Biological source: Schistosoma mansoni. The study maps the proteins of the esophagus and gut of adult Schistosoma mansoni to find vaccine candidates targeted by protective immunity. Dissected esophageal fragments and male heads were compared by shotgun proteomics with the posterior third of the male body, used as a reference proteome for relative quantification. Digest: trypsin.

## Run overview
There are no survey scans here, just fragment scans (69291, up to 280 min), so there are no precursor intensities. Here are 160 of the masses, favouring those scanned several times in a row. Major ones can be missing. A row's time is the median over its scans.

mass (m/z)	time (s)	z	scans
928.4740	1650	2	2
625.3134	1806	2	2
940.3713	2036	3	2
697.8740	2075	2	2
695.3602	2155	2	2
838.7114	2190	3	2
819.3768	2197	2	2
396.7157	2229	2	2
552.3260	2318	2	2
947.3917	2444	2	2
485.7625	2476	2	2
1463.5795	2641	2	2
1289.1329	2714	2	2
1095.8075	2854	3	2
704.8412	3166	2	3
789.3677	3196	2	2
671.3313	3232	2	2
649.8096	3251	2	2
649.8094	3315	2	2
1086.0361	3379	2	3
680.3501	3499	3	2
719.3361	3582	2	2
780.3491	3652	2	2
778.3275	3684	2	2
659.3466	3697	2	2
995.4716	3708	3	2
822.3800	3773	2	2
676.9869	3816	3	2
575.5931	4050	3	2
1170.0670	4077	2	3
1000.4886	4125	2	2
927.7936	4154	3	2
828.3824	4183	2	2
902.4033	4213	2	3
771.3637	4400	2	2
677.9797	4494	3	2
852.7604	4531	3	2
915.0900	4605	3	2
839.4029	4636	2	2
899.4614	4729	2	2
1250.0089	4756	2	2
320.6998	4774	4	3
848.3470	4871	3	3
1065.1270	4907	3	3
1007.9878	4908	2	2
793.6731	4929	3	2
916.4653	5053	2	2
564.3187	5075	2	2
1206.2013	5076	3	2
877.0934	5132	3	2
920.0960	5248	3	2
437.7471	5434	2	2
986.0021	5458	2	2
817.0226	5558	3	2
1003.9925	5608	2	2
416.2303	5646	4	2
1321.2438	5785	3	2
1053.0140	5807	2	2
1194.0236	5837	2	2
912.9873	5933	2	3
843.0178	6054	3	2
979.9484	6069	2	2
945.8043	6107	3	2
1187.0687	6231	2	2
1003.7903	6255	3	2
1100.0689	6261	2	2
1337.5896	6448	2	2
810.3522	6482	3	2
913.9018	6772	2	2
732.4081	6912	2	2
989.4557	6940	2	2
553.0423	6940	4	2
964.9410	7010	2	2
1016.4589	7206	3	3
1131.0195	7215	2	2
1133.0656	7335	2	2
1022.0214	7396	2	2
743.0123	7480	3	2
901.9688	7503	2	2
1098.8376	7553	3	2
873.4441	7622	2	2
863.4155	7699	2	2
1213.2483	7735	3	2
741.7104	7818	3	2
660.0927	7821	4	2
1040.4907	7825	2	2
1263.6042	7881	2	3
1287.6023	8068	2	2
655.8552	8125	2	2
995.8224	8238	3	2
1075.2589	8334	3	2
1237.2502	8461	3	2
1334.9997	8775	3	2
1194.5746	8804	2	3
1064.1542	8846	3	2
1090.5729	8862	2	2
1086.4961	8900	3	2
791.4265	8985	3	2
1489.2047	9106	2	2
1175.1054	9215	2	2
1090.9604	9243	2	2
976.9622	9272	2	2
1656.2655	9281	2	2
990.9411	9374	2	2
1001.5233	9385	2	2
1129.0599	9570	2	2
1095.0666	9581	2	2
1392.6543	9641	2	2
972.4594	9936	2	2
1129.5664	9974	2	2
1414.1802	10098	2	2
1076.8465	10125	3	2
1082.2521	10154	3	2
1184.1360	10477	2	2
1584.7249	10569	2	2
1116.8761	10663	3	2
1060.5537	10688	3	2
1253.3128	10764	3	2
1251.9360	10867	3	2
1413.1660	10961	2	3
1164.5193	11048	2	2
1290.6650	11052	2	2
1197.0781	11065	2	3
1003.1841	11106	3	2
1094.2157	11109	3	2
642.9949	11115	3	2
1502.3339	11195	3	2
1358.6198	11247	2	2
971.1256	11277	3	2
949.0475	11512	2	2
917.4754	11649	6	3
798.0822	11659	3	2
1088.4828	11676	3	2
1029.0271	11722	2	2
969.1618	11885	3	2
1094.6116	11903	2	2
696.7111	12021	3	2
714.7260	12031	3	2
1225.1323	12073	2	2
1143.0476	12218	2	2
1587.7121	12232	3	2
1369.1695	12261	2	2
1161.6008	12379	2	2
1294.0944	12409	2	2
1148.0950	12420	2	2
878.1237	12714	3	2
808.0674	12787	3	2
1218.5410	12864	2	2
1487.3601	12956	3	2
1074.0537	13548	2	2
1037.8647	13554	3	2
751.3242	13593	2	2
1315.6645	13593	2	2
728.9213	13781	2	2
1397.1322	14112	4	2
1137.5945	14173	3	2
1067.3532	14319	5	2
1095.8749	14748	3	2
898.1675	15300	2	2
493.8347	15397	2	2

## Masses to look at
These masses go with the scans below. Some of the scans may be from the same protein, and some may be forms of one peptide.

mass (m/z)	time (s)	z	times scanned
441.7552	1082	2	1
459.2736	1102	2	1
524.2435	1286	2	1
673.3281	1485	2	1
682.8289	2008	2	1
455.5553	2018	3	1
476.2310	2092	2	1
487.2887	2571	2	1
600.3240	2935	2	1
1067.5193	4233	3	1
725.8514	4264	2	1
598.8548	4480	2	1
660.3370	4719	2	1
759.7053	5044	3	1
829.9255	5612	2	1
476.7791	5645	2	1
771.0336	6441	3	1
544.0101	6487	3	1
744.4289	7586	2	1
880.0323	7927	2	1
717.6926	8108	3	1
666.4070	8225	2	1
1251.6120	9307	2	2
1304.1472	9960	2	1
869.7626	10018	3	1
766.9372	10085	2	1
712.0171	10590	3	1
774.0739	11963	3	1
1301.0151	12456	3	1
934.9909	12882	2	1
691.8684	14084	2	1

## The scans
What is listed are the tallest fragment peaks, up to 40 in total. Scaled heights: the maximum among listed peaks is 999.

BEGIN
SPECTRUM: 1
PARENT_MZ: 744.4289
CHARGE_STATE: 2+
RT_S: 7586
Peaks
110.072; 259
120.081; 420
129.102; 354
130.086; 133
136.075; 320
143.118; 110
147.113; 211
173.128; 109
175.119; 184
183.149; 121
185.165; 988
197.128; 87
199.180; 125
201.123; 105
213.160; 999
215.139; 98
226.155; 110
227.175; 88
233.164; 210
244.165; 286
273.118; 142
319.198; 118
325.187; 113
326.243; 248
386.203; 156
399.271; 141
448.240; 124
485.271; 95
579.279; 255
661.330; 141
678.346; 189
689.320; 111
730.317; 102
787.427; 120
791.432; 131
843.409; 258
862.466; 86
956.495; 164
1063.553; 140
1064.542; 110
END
Sequences that fit:
1. VILVNSALVMEATK (99%)
From: Major vault protein (A0A5K4F4G0)
Fragment assignments: 147.113 is y1, 319.198 is y3, 448.240 is y4, 579.279 is y5, 678.346 is y6, 791.432 is y7, 862.466 is y8, 1063.553 is y10, 213.160 is b2, 326.243 is b3, 129.102 is y1-H2O, 130.086 is y1-NH3, 661.330 is y6-NH3, 185.165 is a2, 199.180 is internal IL-CO, 227.175 is internal IL, 273.118 is internal NSA, 386.203 is internal NSAL

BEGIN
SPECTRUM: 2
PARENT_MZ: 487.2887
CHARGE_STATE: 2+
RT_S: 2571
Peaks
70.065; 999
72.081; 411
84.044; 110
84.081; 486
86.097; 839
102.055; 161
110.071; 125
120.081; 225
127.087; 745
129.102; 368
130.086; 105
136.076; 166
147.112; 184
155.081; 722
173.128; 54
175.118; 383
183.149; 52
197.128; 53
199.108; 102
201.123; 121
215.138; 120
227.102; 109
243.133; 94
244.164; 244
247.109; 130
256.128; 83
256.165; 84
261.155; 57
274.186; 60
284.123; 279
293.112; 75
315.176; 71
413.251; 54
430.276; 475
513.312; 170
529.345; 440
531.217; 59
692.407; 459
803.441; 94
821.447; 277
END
Sequences that fit:
1. KYEIPVPK (85%)
2. none of these (15%)
From: Succinate--CoA ligase [ADP-forming] subunit beta, mitochondrial (A0A3Q0KS94)
Fragment assignments: 147.112 is y1, 244.164 is y2, 129.102 is y1-H2O, 130.086 is y1-NH3, 70.065 is imm. P, 72.081 is imm. V, 84.044 is imm. E-H2O, 84.081 is imm. K-NH3, 86.097 is imm. L/I, 102.055 is imm. E, 136.076 is imm. Y
Probable second peptide in the scan: GPEYVGVVR (2+), giving 155.081 is b2, 175.118 is y1, 274.186 is y2, 284.123 is b3, 430.276 is y4, 529.345 is y5, 692.407 is y6, 821.447 is y7

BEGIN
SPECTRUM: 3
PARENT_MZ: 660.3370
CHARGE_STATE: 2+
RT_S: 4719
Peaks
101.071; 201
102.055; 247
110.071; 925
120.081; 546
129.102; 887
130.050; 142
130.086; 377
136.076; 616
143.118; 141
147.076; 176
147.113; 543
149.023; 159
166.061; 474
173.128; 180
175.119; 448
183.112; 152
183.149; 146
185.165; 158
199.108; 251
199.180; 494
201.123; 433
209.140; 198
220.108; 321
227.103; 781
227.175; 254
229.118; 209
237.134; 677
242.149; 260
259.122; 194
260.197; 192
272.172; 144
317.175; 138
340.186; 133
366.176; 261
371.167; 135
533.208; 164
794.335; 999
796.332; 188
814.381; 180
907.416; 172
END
Sequences that fit:
1. VHEYSAMELLK (90%)
From: Succinate--CoA ligase [ADP-forming] subunit beta, mitochondrial (A0A3Q0KS94)
Fragment assignments: 147.113 is y1, 260.197 is y2, 237.134 is b2, 366.176 is b3, 129.102 is y1-H2O, 130.086 is y1-NH3, 209.140 is a2, 102.055 is imm. E, 110.071 is imm. H, 136.076 is imm. Y

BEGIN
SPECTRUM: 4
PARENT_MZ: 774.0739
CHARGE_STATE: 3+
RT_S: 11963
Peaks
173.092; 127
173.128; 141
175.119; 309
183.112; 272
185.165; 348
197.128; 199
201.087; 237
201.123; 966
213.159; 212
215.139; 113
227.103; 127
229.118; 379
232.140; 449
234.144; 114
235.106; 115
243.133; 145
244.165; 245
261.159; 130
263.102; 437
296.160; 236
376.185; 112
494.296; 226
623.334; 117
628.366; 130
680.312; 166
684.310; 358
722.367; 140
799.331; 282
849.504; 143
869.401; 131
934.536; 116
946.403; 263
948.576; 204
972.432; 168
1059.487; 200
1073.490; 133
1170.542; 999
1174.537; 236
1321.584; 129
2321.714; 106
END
Sequences that fit:
1. IVLGPEELTVVPTMMYC[Carbamidomethyl]VIR (90%)
From: Major vault protein (A0A5K4F4G0)
Fragment assignments: 175.119 is y1, 972.432 is y7, 1073.490 is y8, 1170.542 is y9, 213.159 is b2, 934.536 is b9-H2O, 185.165 is a2

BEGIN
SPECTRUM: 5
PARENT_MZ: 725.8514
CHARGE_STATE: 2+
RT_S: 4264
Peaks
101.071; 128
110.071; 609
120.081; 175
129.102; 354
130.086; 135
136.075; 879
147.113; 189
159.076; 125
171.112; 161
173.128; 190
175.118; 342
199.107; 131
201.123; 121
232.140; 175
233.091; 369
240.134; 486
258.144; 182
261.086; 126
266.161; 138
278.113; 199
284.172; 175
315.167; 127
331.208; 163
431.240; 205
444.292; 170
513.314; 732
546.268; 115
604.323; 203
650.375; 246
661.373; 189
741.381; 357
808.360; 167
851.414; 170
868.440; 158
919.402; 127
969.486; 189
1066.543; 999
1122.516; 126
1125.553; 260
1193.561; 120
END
Sequences that fit:
1. GTVASVQFDDFHK (99%)
From: Major vault protein (A0A5K4F4G0)
Fragment assignments: 147.113 is y1, 284.172 is y2, 431.240 is y3, 546.268 is y4, 808.360 is y6, 1122.516 is y9, 1193.561 is y10, 159.076 is b2, 258.144 is b3, 129.102 is y1-H2O, 130.086 is y1-NH3, 266.161 is y2-H2O, 919.402 is y7-NH3, 240.134 is b3-H2O, 315.167 is internal SVQ, 101.071 is imm. Q, 110.071 is imm. H, 120.081 is imm. F

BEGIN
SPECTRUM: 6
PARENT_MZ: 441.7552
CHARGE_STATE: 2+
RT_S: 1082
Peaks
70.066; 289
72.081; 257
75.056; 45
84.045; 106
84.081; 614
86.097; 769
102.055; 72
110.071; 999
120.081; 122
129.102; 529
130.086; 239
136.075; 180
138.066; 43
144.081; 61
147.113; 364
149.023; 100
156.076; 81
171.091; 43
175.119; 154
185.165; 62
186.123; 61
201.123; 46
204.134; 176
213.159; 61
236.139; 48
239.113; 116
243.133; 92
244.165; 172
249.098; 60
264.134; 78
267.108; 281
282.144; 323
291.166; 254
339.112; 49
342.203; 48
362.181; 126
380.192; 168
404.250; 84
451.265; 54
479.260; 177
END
Sequences that fit:
1. HELVISGK (99%)
From: Putative leucine-rich repeat-containing protein (G4VF95)
Fragment assignments: 147.113 is y1, 204.134 is y2, 291.166 is y3, 404.250 is y4, 267.108 is b2, 380.192 is b3, 479.260 is b4, 129.102 is y1-H2O, 130.086 is y1-NH3, 186.123 is y2-H2O, 249.098 is b2-H2O, 362.181 is b3-H2O, 239.113 is a2, 451.265 is a4, 185.165 is internal LV-CO, 201.123 is internal IS, 213.159 is internal LV, 243.133 is internal EL, 342.203 is internal ELV, 72.081 is imm. V, 84.045 is imm. E-H2O, 84.081 is imm. K-NH3, 86.097 is imm. L/I, 102.055 is imm. E, 110.071 is imm. H

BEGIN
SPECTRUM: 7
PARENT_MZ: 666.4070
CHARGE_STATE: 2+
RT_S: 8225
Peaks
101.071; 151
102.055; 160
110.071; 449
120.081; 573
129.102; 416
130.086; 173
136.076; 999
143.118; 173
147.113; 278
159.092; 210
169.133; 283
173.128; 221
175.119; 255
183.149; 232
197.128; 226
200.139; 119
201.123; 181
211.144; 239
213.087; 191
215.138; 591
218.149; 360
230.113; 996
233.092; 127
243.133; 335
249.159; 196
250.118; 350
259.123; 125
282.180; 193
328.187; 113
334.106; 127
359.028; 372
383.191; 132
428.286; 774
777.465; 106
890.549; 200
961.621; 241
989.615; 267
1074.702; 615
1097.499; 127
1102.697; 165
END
Sequences that fit:
1. DIVRPLPVVLPN (70%)
2. none of these (30%)
From: Major vault protein (A0A5K4F4G0), if the peptide is right
Fragment assignments: 230.113 is y2, 328.187 is b3, 890.549 is b8, 989.615 is b9, 1102.697 is b10, 213.087 is y2-NH3, 201.123 is a2, 961.621 is a9, 1074.702 is a10

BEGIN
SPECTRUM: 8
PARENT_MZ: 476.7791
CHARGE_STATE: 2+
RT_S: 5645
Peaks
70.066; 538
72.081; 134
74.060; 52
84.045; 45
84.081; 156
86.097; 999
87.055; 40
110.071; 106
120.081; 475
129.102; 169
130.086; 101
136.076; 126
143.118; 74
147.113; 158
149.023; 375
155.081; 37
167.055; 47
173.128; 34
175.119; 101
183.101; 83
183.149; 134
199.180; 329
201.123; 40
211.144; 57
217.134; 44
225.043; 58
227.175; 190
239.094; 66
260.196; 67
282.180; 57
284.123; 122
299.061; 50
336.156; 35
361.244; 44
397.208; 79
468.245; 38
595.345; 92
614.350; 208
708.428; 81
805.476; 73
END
Sequences that fit:
1. FPLAYTLK (99%)
From: Putative leucine-rich repeat-containing protein (G4VF95)
Fragment assignments: 147.113 is y1, 260.196 is y2, 361.244 is y3, 595.345 is y5, 708.428 is y6, 805.476 is y7, 129.102 is y1-H2O, 130.086 is y1-NH3, 217.134 is a2, 183.149 is internal PL-CO, 211.144 is internal PL, 282.180 is internal PLA, 336.156 is internal AYT, 70.066 is imm. P, 74.060 is imm. T, 84.081 is imm. K-NH3, 86.097 is imm. L/I, 120.081 is imm. F, 136.076 is imm. Y

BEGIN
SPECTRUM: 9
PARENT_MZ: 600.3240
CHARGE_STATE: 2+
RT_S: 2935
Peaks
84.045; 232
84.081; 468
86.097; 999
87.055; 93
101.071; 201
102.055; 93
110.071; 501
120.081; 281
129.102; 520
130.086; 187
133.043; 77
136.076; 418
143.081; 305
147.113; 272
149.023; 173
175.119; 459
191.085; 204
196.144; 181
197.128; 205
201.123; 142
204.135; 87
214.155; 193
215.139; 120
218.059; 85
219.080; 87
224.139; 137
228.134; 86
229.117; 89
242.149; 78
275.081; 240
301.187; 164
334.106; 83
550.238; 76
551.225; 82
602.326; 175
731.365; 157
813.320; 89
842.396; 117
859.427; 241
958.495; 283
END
Sequences that fit:
1. QLVQEAQLDR (99%)
From: Putative leucine-rich repeat-containing protein (G4VF95)
Fragment assignments: 175.119 is y1, 602.326 is y5, 731.365 is y6, 859.427 is y7, 958.495 is y8, 242.149 is b2, 842.396 is y7-NH3, 224.139 is b2-H2O, 101.071 is a1, 214.155 is a2, 84.045 is imm. E-H2O, 86.097 is imm. L/I, 102.055 is imm. E

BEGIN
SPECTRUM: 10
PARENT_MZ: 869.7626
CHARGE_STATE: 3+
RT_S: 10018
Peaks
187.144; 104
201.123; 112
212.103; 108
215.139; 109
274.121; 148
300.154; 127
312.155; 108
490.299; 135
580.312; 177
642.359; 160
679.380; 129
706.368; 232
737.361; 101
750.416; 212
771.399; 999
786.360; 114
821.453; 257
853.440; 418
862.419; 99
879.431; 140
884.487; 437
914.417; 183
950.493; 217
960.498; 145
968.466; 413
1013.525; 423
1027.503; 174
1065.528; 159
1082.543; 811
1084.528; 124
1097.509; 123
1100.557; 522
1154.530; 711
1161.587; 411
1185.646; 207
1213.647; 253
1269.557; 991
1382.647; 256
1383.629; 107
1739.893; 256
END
Sequences that fit:
1. DALFMAHQLGFTNPNEAAVYIER (99%)
From: Succinate--CoA ligase [ADP-forming] subunit beta, mitochondrial (A0A3Q0KS94)
Fragment assignments: 580.312 is y4, 679.380 is y5, 750.416 is y6, 821.453 is y7, 950.493 is y8, 1161.587 is y10, 300.154 is b3, 786.360 is b7, 914.417 is b8, 1027.503 is b9, 1084.528 is b10

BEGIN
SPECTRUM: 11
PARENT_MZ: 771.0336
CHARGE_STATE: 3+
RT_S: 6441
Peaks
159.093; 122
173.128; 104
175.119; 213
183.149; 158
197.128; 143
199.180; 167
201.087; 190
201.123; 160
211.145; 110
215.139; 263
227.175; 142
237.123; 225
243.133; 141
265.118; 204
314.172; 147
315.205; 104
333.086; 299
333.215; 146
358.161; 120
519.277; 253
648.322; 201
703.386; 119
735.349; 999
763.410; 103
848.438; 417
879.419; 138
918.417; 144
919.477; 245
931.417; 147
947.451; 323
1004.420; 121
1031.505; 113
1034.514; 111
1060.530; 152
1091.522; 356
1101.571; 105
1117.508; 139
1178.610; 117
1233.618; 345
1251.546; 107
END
Sequences that fit:
1. AKEQFVEDIC[Carbamidomethyl]GDAISEGESVK (99%)
From: Major vault protein (A0A5K4F4G0)
Fragment assignments: 333.215 is y3, 519.277 is y5, 648.322 is y6, 735.349 is y7, 848.438 is y8, 919.477 is y9, 1034.514 is y10, 1091.522 is y11, 1251.546 is y12, 703.386 is b6, 947.451 is b8, 1060.530 is b9, 315.205 is y3-H2O, 173.128 is internal IS-CO, 201.123 is internal IS, 333.086 is internal C[Carbamidomethyl]GD, 358.161 is internal EDI

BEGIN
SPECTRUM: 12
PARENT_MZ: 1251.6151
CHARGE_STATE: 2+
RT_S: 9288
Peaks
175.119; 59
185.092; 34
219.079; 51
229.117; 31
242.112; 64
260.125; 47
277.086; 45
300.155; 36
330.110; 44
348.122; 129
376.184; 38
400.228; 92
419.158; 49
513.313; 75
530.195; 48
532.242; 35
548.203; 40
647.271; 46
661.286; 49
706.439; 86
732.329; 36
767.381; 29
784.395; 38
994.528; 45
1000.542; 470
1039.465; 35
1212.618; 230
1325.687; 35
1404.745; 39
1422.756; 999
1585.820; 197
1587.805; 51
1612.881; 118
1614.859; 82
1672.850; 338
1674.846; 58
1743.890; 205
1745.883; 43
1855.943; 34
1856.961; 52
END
Sequences that fit:
1. LFDSSDC[Carbamidomethyl]TLLEINPISQDIHGK (60%)
2. none of these (40%)
From: Succinate--CoA ligase [ADP-forming] subunit beta, mitochondrial (A0A3Q0KS94), if the peptide is right
Fragment assignments: 784.395 is y7, 994.528 is y9, 376.184 is b3, 767.381 is y7-NH3, 532.242 is b5-H2O, 647.271 is b6-H2O

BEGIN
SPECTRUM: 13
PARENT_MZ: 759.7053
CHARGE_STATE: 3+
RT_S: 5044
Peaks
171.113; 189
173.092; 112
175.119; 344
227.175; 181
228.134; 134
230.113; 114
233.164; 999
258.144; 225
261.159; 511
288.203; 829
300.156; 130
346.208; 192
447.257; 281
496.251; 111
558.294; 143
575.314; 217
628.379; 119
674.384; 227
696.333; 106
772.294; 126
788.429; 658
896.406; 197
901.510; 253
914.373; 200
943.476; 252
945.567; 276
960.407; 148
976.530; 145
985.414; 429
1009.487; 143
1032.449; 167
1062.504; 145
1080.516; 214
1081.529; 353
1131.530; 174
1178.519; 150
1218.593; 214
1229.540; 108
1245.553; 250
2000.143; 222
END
Sequences that fit:
1. FLATGSHTGC[Carbamidomethyl]VNMINVQTAQK (99%)
From: WD repeat-containing protein SL1-17 (Q26544)
Fragment assignments: 346.208 is y3, 447.257 is y4, 575.314 is y5, 674.384 is y6, 788.429 is y7, 901.510 is y8, 261.159 is b2, 1032.449 is b10, 1131.530 is b11, 1245.553 is b12, 258.144 is y2-NH3, 558.294 is y5-NH3, 233.164 is a2, 173.092 is internal AT, 228.134 is internal IN, 230.113 is internal QT

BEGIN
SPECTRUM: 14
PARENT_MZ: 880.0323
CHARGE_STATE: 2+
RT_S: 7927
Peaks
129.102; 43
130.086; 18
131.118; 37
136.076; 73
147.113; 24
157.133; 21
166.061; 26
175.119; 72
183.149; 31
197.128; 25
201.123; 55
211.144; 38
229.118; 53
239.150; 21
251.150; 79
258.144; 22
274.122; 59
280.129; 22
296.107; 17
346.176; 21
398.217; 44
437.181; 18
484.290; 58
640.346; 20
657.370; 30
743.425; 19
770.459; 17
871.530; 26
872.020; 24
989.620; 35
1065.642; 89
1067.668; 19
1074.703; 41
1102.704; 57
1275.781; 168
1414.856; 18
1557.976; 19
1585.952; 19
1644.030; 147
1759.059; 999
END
Sequences that fit:
1. DIVRPLPVVLPNSALR (90%)
From: Major vault protein (A0A5K4F4G0)
Fragment assignments: 175.119 is y1, 657.370 is y6, 770.459 is y7, 1065.642 is y10, 1275.781 is y12, 1644.030 is y15, 229.118 is b2, 484.290 is b4, 989.620 is b9, 1102.704 is b10, 640.346 is y6-NH3, 1414.856 is y13-NH3, 201.123 is a2, 1074.703 is a10, 871.530 is parent-NH3^2, 1759.059 is parent

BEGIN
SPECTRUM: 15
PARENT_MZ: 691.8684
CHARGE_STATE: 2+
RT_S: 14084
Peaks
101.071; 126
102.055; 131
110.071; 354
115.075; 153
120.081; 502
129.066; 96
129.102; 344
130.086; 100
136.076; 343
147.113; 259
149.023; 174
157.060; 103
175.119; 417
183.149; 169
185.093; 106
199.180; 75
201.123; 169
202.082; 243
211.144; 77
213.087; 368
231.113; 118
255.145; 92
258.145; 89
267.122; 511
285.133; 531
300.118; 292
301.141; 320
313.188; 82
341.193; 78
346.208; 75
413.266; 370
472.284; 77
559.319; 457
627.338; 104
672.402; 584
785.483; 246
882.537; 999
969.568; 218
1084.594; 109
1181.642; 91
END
Sequences that fit:
1. SNPDSPIISISPR (99%)
From: Major vault protein (A0A5K4F4G0)
Fragment assignments: 175.119 is y1, 472.284 is y4, 559.319 is y5, 672.402 is y6, 785.483 is y7, 882.537 is y8, 969.568 is y9, 1084.594 is y10, 1181.642 is y11, 202.082 is b2, 255.145 is y2-NH3, 341.193 is y3-H2O, 300.118 is internal PDS

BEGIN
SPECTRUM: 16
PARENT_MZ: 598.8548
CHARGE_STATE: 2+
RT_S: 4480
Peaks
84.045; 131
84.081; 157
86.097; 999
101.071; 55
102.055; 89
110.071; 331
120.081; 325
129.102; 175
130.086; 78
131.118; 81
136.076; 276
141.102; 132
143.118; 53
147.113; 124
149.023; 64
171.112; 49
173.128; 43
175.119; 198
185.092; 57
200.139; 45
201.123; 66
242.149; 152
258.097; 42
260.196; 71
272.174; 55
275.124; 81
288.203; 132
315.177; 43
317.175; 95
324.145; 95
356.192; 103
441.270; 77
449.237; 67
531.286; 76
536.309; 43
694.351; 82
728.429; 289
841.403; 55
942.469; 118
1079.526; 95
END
Sequences that fit:
1. IQNIPSVQGLK (99%)
From: Putative leucine-rich repeat-containing protein (G4VF95)
Fragment assignments: 147.113 is y1, 260.196 is y2, 728.429 is y7, 242.149 is b2, 356.192 is b3, 129.102 is y1-H2O, 130.086 is y1-NH3, 84.045 is imm. Q-NH3, 84.081 is imm. K-NH3, 86.097 is imm. L/I, 101.071 is imm. Q

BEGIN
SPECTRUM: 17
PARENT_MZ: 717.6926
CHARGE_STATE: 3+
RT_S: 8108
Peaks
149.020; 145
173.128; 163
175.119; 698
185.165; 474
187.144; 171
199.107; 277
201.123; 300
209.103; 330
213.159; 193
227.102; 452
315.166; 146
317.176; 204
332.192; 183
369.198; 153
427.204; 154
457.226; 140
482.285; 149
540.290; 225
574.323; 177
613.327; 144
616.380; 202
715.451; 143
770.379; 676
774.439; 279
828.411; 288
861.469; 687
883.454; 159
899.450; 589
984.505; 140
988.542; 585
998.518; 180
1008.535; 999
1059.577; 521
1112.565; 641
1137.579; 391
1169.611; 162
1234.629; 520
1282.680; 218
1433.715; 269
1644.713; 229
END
Sequences that fit:
1. IVYSM[Oxidation]EEAVNVASQMLGHR via the M+1 peak (90%)
From: Succinate--CoA ligase [ADP-forming] subunit beta, mitochondrial (A0A3Q0KS94)
Fragment assignments: 175.119 is y1, 369.198 is y3, 482.285 is y4, 613.327 is y5, 828.411 is y7, 899.450 is y8, 998.518 is y9, 1112.565 is y10, 1282.680 is y12, 213.159 is b2, 185.165 is a2

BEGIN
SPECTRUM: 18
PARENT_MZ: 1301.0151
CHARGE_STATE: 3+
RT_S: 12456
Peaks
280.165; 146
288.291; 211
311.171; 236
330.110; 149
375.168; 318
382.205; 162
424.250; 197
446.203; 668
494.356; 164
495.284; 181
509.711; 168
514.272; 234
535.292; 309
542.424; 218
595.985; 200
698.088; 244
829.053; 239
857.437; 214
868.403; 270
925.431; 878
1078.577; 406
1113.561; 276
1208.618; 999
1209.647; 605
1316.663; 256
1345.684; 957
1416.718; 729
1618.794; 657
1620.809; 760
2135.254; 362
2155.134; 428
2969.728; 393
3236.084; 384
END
Sequences that fit:
1. M[Oxidation]LNALGLQSTLITDGTTPVNLLTTAHGLIGSVFEGSSR (60%)
2. none of these (40%)
From: Major vault protein (A0A5K4F4G0), if the peptide is right
Fragment assignments: 868.403 is y8, 925.431 is y9, 1208.618 is y12, 1345.684 is y13, 1416.718 is y14, 1618.794 is y16, 2155.134 is y21, 375.168 is b3, 446.203 is b4, 857.437 is y17-H2O^2, 311.171 is b3-CH4SO, 382.205 is b4-CH4SO, 424.250 is internal PVNL

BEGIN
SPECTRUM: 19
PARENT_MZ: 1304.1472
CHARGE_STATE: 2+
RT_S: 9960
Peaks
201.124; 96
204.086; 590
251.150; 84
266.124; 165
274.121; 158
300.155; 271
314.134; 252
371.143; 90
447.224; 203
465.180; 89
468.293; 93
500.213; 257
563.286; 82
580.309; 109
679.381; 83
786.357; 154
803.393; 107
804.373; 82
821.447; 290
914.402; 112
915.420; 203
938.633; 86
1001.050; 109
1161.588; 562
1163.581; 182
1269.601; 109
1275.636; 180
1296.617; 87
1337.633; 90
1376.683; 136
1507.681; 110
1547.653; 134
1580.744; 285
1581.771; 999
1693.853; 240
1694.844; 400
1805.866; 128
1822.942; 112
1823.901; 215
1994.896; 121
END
Same neutral mass as scan 10, at another charge. Recurring here: that scan's b3, b7, b8, y4, y5, y7 and y10.
Sequences that fit:
1. DALFMAHQLGFTNPNEAAVYIER (90%)
From: Succinate--CoA ligase [ADP-forming] subunit beta, mitochondrial (A0A3Q0KS94)
Fragment assignments: 580.309 is y4, 679.381 is y5, 821.447 is y7, 1161.588 is y10, 1275.636 is y11, 1376.683 is y12, 1580.744 is y14, 1693.853 is y15, 300.155 is b3, 447.224 is b4, 786.357 is b7, 914.402 is b8, 563.286 is y4-NH3, 1694.844 is y15 M+1

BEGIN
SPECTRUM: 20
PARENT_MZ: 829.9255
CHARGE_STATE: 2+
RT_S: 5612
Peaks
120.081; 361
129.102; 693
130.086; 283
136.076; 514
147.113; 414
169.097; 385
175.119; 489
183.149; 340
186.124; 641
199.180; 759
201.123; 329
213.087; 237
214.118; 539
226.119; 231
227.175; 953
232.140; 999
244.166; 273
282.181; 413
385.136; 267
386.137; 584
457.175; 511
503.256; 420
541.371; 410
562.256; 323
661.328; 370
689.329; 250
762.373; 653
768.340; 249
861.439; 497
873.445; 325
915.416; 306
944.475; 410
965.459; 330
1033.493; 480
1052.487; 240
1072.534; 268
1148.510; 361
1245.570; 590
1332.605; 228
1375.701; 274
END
Sequences that fit:
1. LLVSPDGDVTVTNDGR via the M+1 peak (90%)
From: T-complex protein 1 subunit epsilon (G4VF75)
Fragment assignments: 175.119 is y1, 232.140 is y2, 562.256 is y5, 661.328 is y6, 762.373 is y7, 861.439 is y8, 1033.493 is y10, 1148.510 is y11, 1245.570 is y12, 1332.605 is y13, 227.175 is b2, 199.180 is a2, 385.136 is internal PDGD
Probable second peptide in the scan: QC[Carbamidomethyl]ANLQAAIADAEQR (2+), giving 503.256 is y4, 873.445 is y8, 944.475 is y9, 1072.534 is y10

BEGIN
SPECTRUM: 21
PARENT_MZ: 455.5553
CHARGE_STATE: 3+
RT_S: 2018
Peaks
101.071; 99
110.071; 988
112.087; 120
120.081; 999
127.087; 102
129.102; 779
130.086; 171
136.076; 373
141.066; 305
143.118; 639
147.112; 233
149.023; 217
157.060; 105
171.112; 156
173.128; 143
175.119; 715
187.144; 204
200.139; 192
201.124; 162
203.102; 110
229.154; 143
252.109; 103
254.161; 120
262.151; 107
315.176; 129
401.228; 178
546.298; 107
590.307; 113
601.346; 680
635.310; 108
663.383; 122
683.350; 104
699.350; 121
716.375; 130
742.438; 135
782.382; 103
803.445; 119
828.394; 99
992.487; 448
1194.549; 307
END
Sequences that fit:
1. AVSDFEDGNVRR (90%)
From: Major vault protein (A0A5K4F4G0)
Fragment assignments: 175.119 is y1, 601.346 is y5, 716.375 is y6, 992.487 is y8, 1194.549 is y10, 171.112 is b2, 699.350 is y6-NH3, 828.394 is y7-NH3, 143.118 is a2, 112.087 is imm. R-NH3, 120.081 is imm. F

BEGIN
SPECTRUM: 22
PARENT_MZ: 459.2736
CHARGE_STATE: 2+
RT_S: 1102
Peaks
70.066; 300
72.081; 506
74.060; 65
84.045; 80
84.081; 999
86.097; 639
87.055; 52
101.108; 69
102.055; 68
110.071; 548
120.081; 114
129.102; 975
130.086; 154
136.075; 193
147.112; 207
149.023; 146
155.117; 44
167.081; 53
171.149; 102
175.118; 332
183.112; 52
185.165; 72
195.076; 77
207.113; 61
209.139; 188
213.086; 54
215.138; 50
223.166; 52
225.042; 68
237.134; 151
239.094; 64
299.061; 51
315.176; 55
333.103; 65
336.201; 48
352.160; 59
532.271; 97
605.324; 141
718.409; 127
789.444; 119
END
Sequences that fit:
1. KAITLTDR (99%)
From: Major vault protein (A0A5K4F4G0)
Fragment assignments: 175.118 is y1, 605.324 is y5, 718.409 is y6, 789.444 is y7, 183.112 is b2-NH3, 101.108 is a1, 74.060 is imm. T, 84.081 is imm. K-NH3, 86.097 is imm. L/I

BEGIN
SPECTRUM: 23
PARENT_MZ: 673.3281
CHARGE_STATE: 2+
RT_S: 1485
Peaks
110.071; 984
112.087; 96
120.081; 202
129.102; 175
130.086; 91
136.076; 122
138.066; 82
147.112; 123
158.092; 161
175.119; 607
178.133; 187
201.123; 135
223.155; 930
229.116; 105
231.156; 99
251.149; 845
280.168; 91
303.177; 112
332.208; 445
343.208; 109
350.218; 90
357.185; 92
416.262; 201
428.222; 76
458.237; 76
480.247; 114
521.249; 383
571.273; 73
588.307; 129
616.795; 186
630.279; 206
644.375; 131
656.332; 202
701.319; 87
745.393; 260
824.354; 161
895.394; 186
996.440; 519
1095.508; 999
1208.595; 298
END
Sequences that fit:
1. HLVTASTDC[Carbamidomethyl]SVR (99%)
From: WD repeat-containing protein SL1-17 (Q26544)
Fragment assignments: 175.119 is y1, 521.249 is y4, 824.354 is y7, 895.394 is y8, 996.440 is y9, 1095.508 is y10, 1208.595 is y11, 251.149 is b2, 350.218 is b3, 158.092 is y1-NH3, 343.208 is y3-H2O, 332.208 is b3-H2O, 223.155 is a2, 201.123 is internal VT, 110.071 is imm. H, 112.087 is imm. R-NH3

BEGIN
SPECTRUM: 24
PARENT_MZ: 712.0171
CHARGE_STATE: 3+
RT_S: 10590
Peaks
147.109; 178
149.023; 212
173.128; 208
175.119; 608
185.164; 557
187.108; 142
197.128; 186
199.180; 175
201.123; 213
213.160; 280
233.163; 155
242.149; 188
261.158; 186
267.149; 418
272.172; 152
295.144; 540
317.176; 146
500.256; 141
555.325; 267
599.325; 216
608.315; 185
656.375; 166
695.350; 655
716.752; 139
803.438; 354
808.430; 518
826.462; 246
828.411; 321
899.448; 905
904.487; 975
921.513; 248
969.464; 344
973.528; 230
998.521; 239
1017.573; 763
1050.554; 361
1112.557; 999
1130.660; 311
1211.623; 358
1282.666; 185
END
Sequences that fit:
1. IVYSMEEAVNVASQMLGHR (90%)
From: Succinate--CoA ligase [ADP-forming] subunit beta, mitochondrial (A0A3Q0KS94)
Fragment assignments: 175.119 is y1, 828.411 is y7, 899.448 is y8, 998.521 is y9, 1112.557 is y10, 1211.623 is y11, 1282.666 is y12, 213.160 is b2, 185.164 is a2
Probable second peptide in the scan: AGLM[Oxidation]PVSPEAIELLSNYGVR (3+), giving 242.149 is b3, 608.315 is y5, 695.350 is y6, 808.430 is y7, 921.513 is y8, 969.464 is b10, 1050.554 is y9

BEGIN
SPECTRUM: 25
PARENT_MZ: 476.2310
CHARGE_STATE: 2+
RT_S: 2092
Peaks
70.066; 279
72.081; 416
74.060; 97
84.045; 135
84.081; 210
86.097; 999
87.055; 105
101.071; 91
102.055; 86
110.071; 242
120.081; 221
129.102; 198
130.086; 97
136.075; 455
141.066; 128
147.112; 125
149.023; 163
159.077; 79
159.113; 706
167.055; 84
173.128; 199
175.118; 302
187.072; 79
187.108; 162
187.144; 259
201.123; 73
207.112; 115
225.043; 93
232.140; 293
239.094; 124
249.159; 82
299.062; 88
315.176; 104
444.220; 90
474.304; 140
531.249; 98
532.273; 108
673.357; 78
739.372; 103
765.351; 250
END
Sequences that fit:
1. SVSFSPDGR (99%)
From: WD repeat-containing protein SL1-17 (Q26544)
Fragment assignments: 175.118 is y1, 232.140 is y2, 444.220 is y4, 531.249 is y5, 765.351 is y7, 187.108 is b2, 159.113 is a2, 70.066 is imm. P, 72.081 is imm. V, 120.081 is imm. F

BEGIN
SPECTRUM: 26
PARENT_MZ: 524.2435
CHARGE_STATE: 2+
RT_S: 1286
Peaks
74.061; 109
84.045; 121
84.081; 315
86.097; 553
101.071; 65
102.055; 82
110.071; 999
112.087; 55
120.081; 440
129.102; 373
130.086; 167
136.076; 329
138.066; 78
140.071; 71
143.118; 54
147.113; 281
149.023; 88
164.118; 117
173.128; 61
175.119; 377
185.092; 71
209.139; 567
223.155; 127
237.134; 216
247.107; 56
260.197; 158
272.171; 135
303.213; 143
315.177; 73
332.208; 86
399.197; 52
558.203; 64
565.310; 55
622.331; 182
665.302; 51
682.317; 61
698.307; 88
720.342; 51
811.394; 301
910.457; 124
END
Sequences that fit:
1. HIDM[Oxidation]DVSSK (45%)
2. none of these (55%)
From: Putative chromosome region maintenance protein 5/exportin (A0A3Q0KQ52), if the peptide is right
Fragment assignments: 147.113 is y1, 682.317 is y6, 129.102 is y1-H2O, 130.086 is y1-NH3, 223.155 is a2, 84.081 is imm. K-NH3, 86.097 is imm. L/I, 110.071 is imm. H

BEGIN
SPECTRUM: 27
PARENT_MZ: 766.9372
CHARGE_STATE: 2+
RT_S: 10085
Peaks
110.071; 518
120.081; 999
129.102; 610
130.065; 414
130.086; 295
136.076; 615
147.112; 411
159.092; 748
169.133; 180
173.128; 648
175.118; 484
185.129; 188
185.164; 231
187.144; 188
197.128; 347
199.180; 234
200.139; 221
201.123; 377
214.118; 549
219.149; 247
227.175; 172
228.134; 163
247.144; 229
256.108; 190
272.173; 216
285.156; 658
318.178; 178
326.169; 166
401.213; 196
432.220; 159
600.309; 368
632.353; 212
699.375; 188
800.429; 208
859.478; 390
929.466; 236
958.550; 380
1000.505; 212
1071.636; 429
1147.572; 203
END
Sequences that fit:
1. VNAILVNIFGGIM[Oxidation]R (60%)
2. none of these (40%)
From: Succinate--CoA ligase [ADP-forming] subunit beta, mitochondrial (A0A3Q0KS94), if the peptide is right
Fragment assignments: 175.118 is y1, 214.118 is b2, 285.156 is b3, 632.353 is y6-CH4SO, 859.478 is y8-CH4SO, 958.550 is y9-CH4SO, 1071.636 is y10-CH4SO, 120.081 is imm. F

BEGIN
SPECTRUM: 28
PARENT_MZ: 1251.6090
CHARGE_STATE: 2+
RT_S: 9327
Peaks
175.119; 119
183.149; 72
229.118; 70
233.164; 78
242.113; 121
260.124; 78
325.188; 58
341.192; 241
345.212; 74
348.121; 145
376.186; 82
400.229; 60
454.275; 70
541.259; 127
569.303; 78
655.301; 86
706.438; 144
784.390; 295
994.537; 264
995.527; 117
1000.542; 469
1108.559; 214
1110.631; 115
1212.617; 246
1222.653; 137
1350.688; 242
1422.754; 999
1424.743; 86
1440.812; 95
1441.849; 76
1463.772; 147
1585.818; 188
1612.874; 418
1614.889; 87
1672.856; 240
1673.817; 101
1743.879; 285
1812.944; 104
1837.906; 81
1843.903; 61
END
Sequences that fit:
1. LFDSSDC[Carbamidomethyl]TLLEINPISQDIHGK (90%)
From: Succinate--CoA ligase [ADP-forming] subunit beta, mitochondrial (A0A3Q0KS94)
Fragment assignments: 341.192 is y3, 454.275 is y4, 569.303 is y5, 784.390 is y7, 994.537 is y9, 1108.559 is y10, 1350.688 is y12, 1463.772 is y13, 376.186 is b3, 233.164 is a2, 325.188 is internal INP, 541.259 is internal PISQD

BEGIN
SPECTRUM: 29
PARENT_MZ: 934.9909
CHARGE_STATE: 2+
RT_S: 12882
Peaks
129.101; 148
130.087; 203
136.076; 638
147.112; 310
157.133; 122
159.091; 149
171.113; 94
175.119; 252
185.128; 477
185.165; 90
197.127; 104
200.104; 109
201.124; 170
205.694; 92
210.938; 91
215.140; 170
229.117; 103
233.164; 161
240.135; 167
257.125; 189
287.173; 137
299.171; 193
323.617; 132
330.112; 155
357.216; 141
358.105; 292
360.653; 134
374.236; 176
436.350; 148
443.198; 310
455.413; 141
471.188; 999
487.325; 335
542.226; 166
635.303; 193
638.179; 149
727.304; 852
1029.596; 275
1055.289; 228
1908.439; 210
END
Sequences that fit:
1. C[Pyro-carbamidomethyl]DVIAQGIVAAATELNIK (40%)
2. none of these (60%)
From: Succinate--CoA ligase [ADP-forming] subunit beta, mitochondrial (A0A3Q0KS94), if the peptide is right
Fragment assignments: 147.112 is y1, 374.236 is y3, 487.325 is y4, 1029.596 is y10, 358.105 is b3, 471.188 is b4, 542.226 is b5, 727.304 is b7, 129.101 is y1-H2O, 130.087 is y1-NH3, 357.216 is y3-NH3, 330.112 is a3, 443.198 is a4, 157.133 is internal IA-CO, 171.113 is internal GI, 185.128 is internal IA, 200.104 is internal AQ, 257.125 is internal AQG, 299.171 is internal QGI

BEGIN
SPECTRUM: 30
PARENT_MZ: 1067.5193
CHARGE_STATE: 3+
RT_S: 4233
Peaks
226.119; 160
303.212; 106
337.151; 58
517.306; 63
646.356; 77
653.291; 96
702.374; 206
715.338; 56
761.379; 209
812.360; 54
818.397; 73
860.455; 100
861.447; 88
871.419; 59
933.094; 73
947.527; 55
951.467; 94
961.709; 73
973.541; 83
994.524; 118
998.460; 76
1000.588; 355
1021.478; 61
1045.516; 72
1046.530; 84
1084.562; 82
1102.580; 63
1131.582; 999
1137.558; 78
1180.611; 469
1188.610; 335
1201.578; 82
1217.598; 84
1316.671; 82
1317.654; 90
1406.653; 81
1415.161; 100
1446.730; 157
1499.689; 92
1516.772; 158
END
Sequences that fit:
1. ENKPSDKPNTEEVNTAEQSQLVDEVDRK via the M+1 peak (35%)
2. ENKPSDKPNTEEVN[Deamidated]TAEQSQLVDEVDRK (25%)
3. ENKPSDKPN[Deamidated]TEEVNTAEQSQLVDEVDRK (25%)
4. ENKPSDKPNTEEVNTAEQ[Deamidated]SQLVDEVDRK (5%)
The 1 Da shift has two readings: isotope or deamidation.
From: Putative leucine-rich repeat-containing protein (G4VF95)
Fragment assignments (best match): 303.212 is y2, 517.306 is y4, 646.356 is y5, 761.379 is y6, 860.455 is y7, 973.541 is y8, 1188.610 is y10, 1316.671 is y11, 1516.772 is y13, 1084.562 is y9-NH3, 226.119 is b4-H2O^2, 653.291 is b6-H2O

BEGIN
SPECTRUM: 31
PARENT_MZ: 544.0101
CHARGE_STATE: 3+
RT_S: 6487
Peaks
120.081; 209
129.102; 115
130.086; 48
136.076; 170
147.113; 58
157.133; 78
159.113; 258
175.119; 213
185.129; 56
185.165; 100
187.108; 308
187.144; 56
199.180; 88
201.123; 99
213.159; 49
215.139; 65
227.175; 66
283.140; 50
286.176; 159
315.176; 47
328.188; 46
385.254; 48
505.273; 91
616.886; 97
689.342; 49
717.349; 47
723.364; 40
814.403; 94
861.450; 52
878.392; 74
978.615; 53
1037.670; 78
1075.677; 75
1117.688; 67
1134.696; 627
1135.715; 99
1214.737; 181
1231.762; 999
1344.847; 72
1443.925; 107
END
Sequences that fit:
1. SVVIPPNALVVRPIR (99%)
From: Putative leucine-rich repeat-containing protein (G4VF95)
Fragment assignments: 175.119 is y1, 385.254 is y3, 1231.762 is y11, 1344.847 is y12, 1443.925 is y13, 187.108 is b2, 286.176 is b3, 1117.688 is y10-NH3, 1214.737 is y11-NH3, 159.113 is a2, 157.133 is internal AL-CO, 185.129 is internal AL, 185.165 is internal VI-CO, 213.159 is internal VI, 283.140 is internal PNA

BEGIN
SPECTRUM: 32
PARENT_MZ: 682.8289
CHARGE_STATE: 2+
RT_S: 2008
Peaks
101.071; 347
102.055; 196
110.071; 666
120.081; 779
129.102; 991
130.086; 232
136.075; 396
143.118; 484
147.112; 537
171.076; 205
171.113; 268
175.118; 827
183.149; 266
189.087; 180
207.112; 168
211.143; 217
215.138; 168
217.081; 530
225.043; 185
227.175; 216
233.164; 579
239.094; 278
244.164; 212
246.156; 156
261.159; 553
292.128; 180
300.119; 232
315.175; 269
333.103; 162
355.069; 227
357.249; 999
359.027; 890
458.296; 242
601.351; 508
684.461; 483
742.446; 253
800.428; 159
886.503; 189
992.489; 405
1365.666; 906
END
Same neutral mass as scan 21, in a different charge state and at about the same time. The peaks in common include that scan's b2, y1, y5 and y8.
Sequences that fit:
1. AVSDFEDGNVRR (90%)
From: Major vault protein (A0A5K4F4G0)
Fragment assignments: 175.118 is y1, 601.351 is y5, 992.489 is y8, 171.113 is b2, 143.118 is a2, 102.055 is imm. E, 120.081 is imm. F

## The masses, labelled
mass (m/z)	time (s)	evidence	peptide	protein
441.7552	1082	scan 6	HELVISGK	Putative leucine-rich repeat-containing protein (G4VF95)
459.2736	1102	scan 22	KAITLTDR	Major vault protein (A0A5K4F4G0)
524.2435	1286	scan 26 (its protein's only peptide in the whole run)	HIDM[Oxidation]DVSSK (only a guess)	Putative chromosome region maintenance protein 5/exportin (A0A3Q0KQ52), if the peptide is right (rests on one peptide)
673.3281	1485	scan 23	HLVTASTDC[Carbamidomethyl]SVR	WD repeat-containing protein SL1-17 (Q26544)
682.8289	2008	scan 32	AVSDFEDGNVRR	Major vault protein (A0A5K4F4G0)
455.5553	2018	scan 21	AVSDFEDGNVRR	Major vault protein (A0A5K4F4G0)
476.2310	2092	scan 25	SVSFSPDGR	WD repeat-containing protein SL1-17 (Q26544)
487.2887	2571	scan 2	KYEIPVPK	Succinate--CoA ligase [ADP-forming] subunit beta, mitochondrial (A0A3Q0KS94)
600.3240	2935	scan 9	QLVQEAQLDR	Putative leucine-rich repeat-containing protein (G4VF95)
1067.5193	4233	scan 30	ENKPSDKPNTEEVNTAEQSQLVDEVDRK via the M+1 peak (uncertain)	Putative leucine-rich repeat-containing protein (G4VF95)
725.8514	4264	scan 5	GTVASVQFDDFHK	Major vault protein (A0A5K4F4G0)
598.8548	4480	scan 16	IQNIPSVQGLK	Putative leucine-rich repeat-containing protein (G4VF95)
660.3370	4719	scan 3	VHEYSAMELLK	Succinate--CoA ligase [ADP-forming] subunit beta, mitochondrial (A0A3Q0KS94)
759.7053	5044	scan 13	FLATGSHTGC[Carbamidomethyl]VNMINVQTAQK	WD repeat-containing protein SL1-17 (Q26544)
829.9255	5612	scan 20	LLVSPDGDVTVTNDGR via the M+1 peak	T-complex protein 1 subunit epsilon (G4VF75)
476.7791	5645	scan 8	FPLAYTLK	Putative leucine-rich repeat-containing protein (G4VF95)
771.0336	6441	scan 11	AKEQFVEDIC[Carbamidomethyl]GDAISEGESVK	Major vault protein (A0A5K4F4G0)
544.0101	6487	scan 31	SVVIPPNALVVRPIR	Putative leucine-rich repeat-containing protein (G4VF95)
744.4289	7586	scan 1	VILVNSALVMEATK	Major vault protein (A0A5K4F4G0)
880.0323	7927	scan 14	DIVRPLPVVLPNSALR	Major vault protein (A0A5K4F4G0)
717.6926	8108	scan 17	IVYSM[Oxidation]EEAVNVASQMLGHR via the M+1 peak	Succinate--CoA ligase [ADP-forming] subunit beta, mitochondrial (A0A3Q0KS94)
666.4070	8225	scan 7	DIVRPLPVVLPN (uncertain)	Major vault protein (A0A5K4F4G0), if the peptide is right
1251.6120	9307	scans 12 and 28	LFDSSDC[Carbamidomethyl]TLLEINPISQDIHGK	Succinate--CoA ligase [ADP-forming] subunit beta, mitochondrial (A0A3Q0KS94)
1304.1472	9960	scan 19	DALFMAHQLGFTNPNEAAVYIER	Succinate--CoA ligase [ADP-forming] subunit beta, mitochondrial (A0A3Q0KS94)
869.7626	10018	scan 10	DALFMAHQLGFTNPNEAAVYIER	Succinate--CoA ligase [ADP-forming] subunit beta, mitochondrial (A0A3Q0KS94)
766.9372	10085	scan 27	VNAILVNIFGGIM[Oxidation]R (uncertain)	Succinate--CoA ligase [ADP-forming] subunit beta, mitochondrial (A0A3Q0KS94), if the peptide is right
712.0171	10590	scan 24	IVYSMEEAVNVASQMLGHR	Succinate--CoA ligase [ADP-forming] subunit beta, mitochondrial (A0A3Q0KS94)
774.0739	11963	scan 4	IVLGPEELTVVPTMMYC[Carbamidomethyl]VIR	Major vault protein (A0A5K4F4G0)
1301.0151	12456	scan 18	M[Oxidation]LNALGLQSTLITDGTTPVNLLTTAHGLIGSVFEGSSR (uncertain)	Major vault protein (A0A5K4F4G0), if the peptide is right
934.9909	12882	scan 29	C[Pyro-carbamidomethyl]DVIAQGIVAAATELNIK (only a guess)	Succinate--CoA ligase [ADP-forming] subunit beta, mitochondrial (A0A3Q0KS94), if the peptide is right
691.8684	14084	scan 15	SNPDSPIISISPR	Major vault protein (A0A5K4F4G0)

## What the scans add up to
- Scans 1, 4, 5, 11, 14, 15, 21, 22 and 32: 8 peptides of Major vault protein (A0A5K4F4G0). These scans cover residues 3-15, 45-64, 109-124, 127-138, 168-181, 218-225, 337-357 and 590-602 of its 870 residues. Scans 7 and 18 may belong here too.
- Scans 2, 3, 10, 17, 19, 24 and 28: 5 peptides of Succinate--CoA ligase [ADP-forming] subunit beta, mitochondrial (A0A3Q0KS94). These scans cover residues 24-42, 105-123, 202-224 and 228-249 of its 445 residues. Scans 12, 27 and 29 may belong here too.
- Scans 6, 8, 9, 16, 30 and 31: 6 peptides of Putative leucine-rich repeat-containing protein (G4VF95). These scans cover residues 17-24, 124-134, 361-368, 392-401, 499-526 and 531-545 of its 574 residues.
- Scans 13, 23 and 25: 3 peptides of WD repeat-containing protein SL1-17 (Q26544). These scans cover residues 117-137, 191-199 and 243-254 of its 301 residues.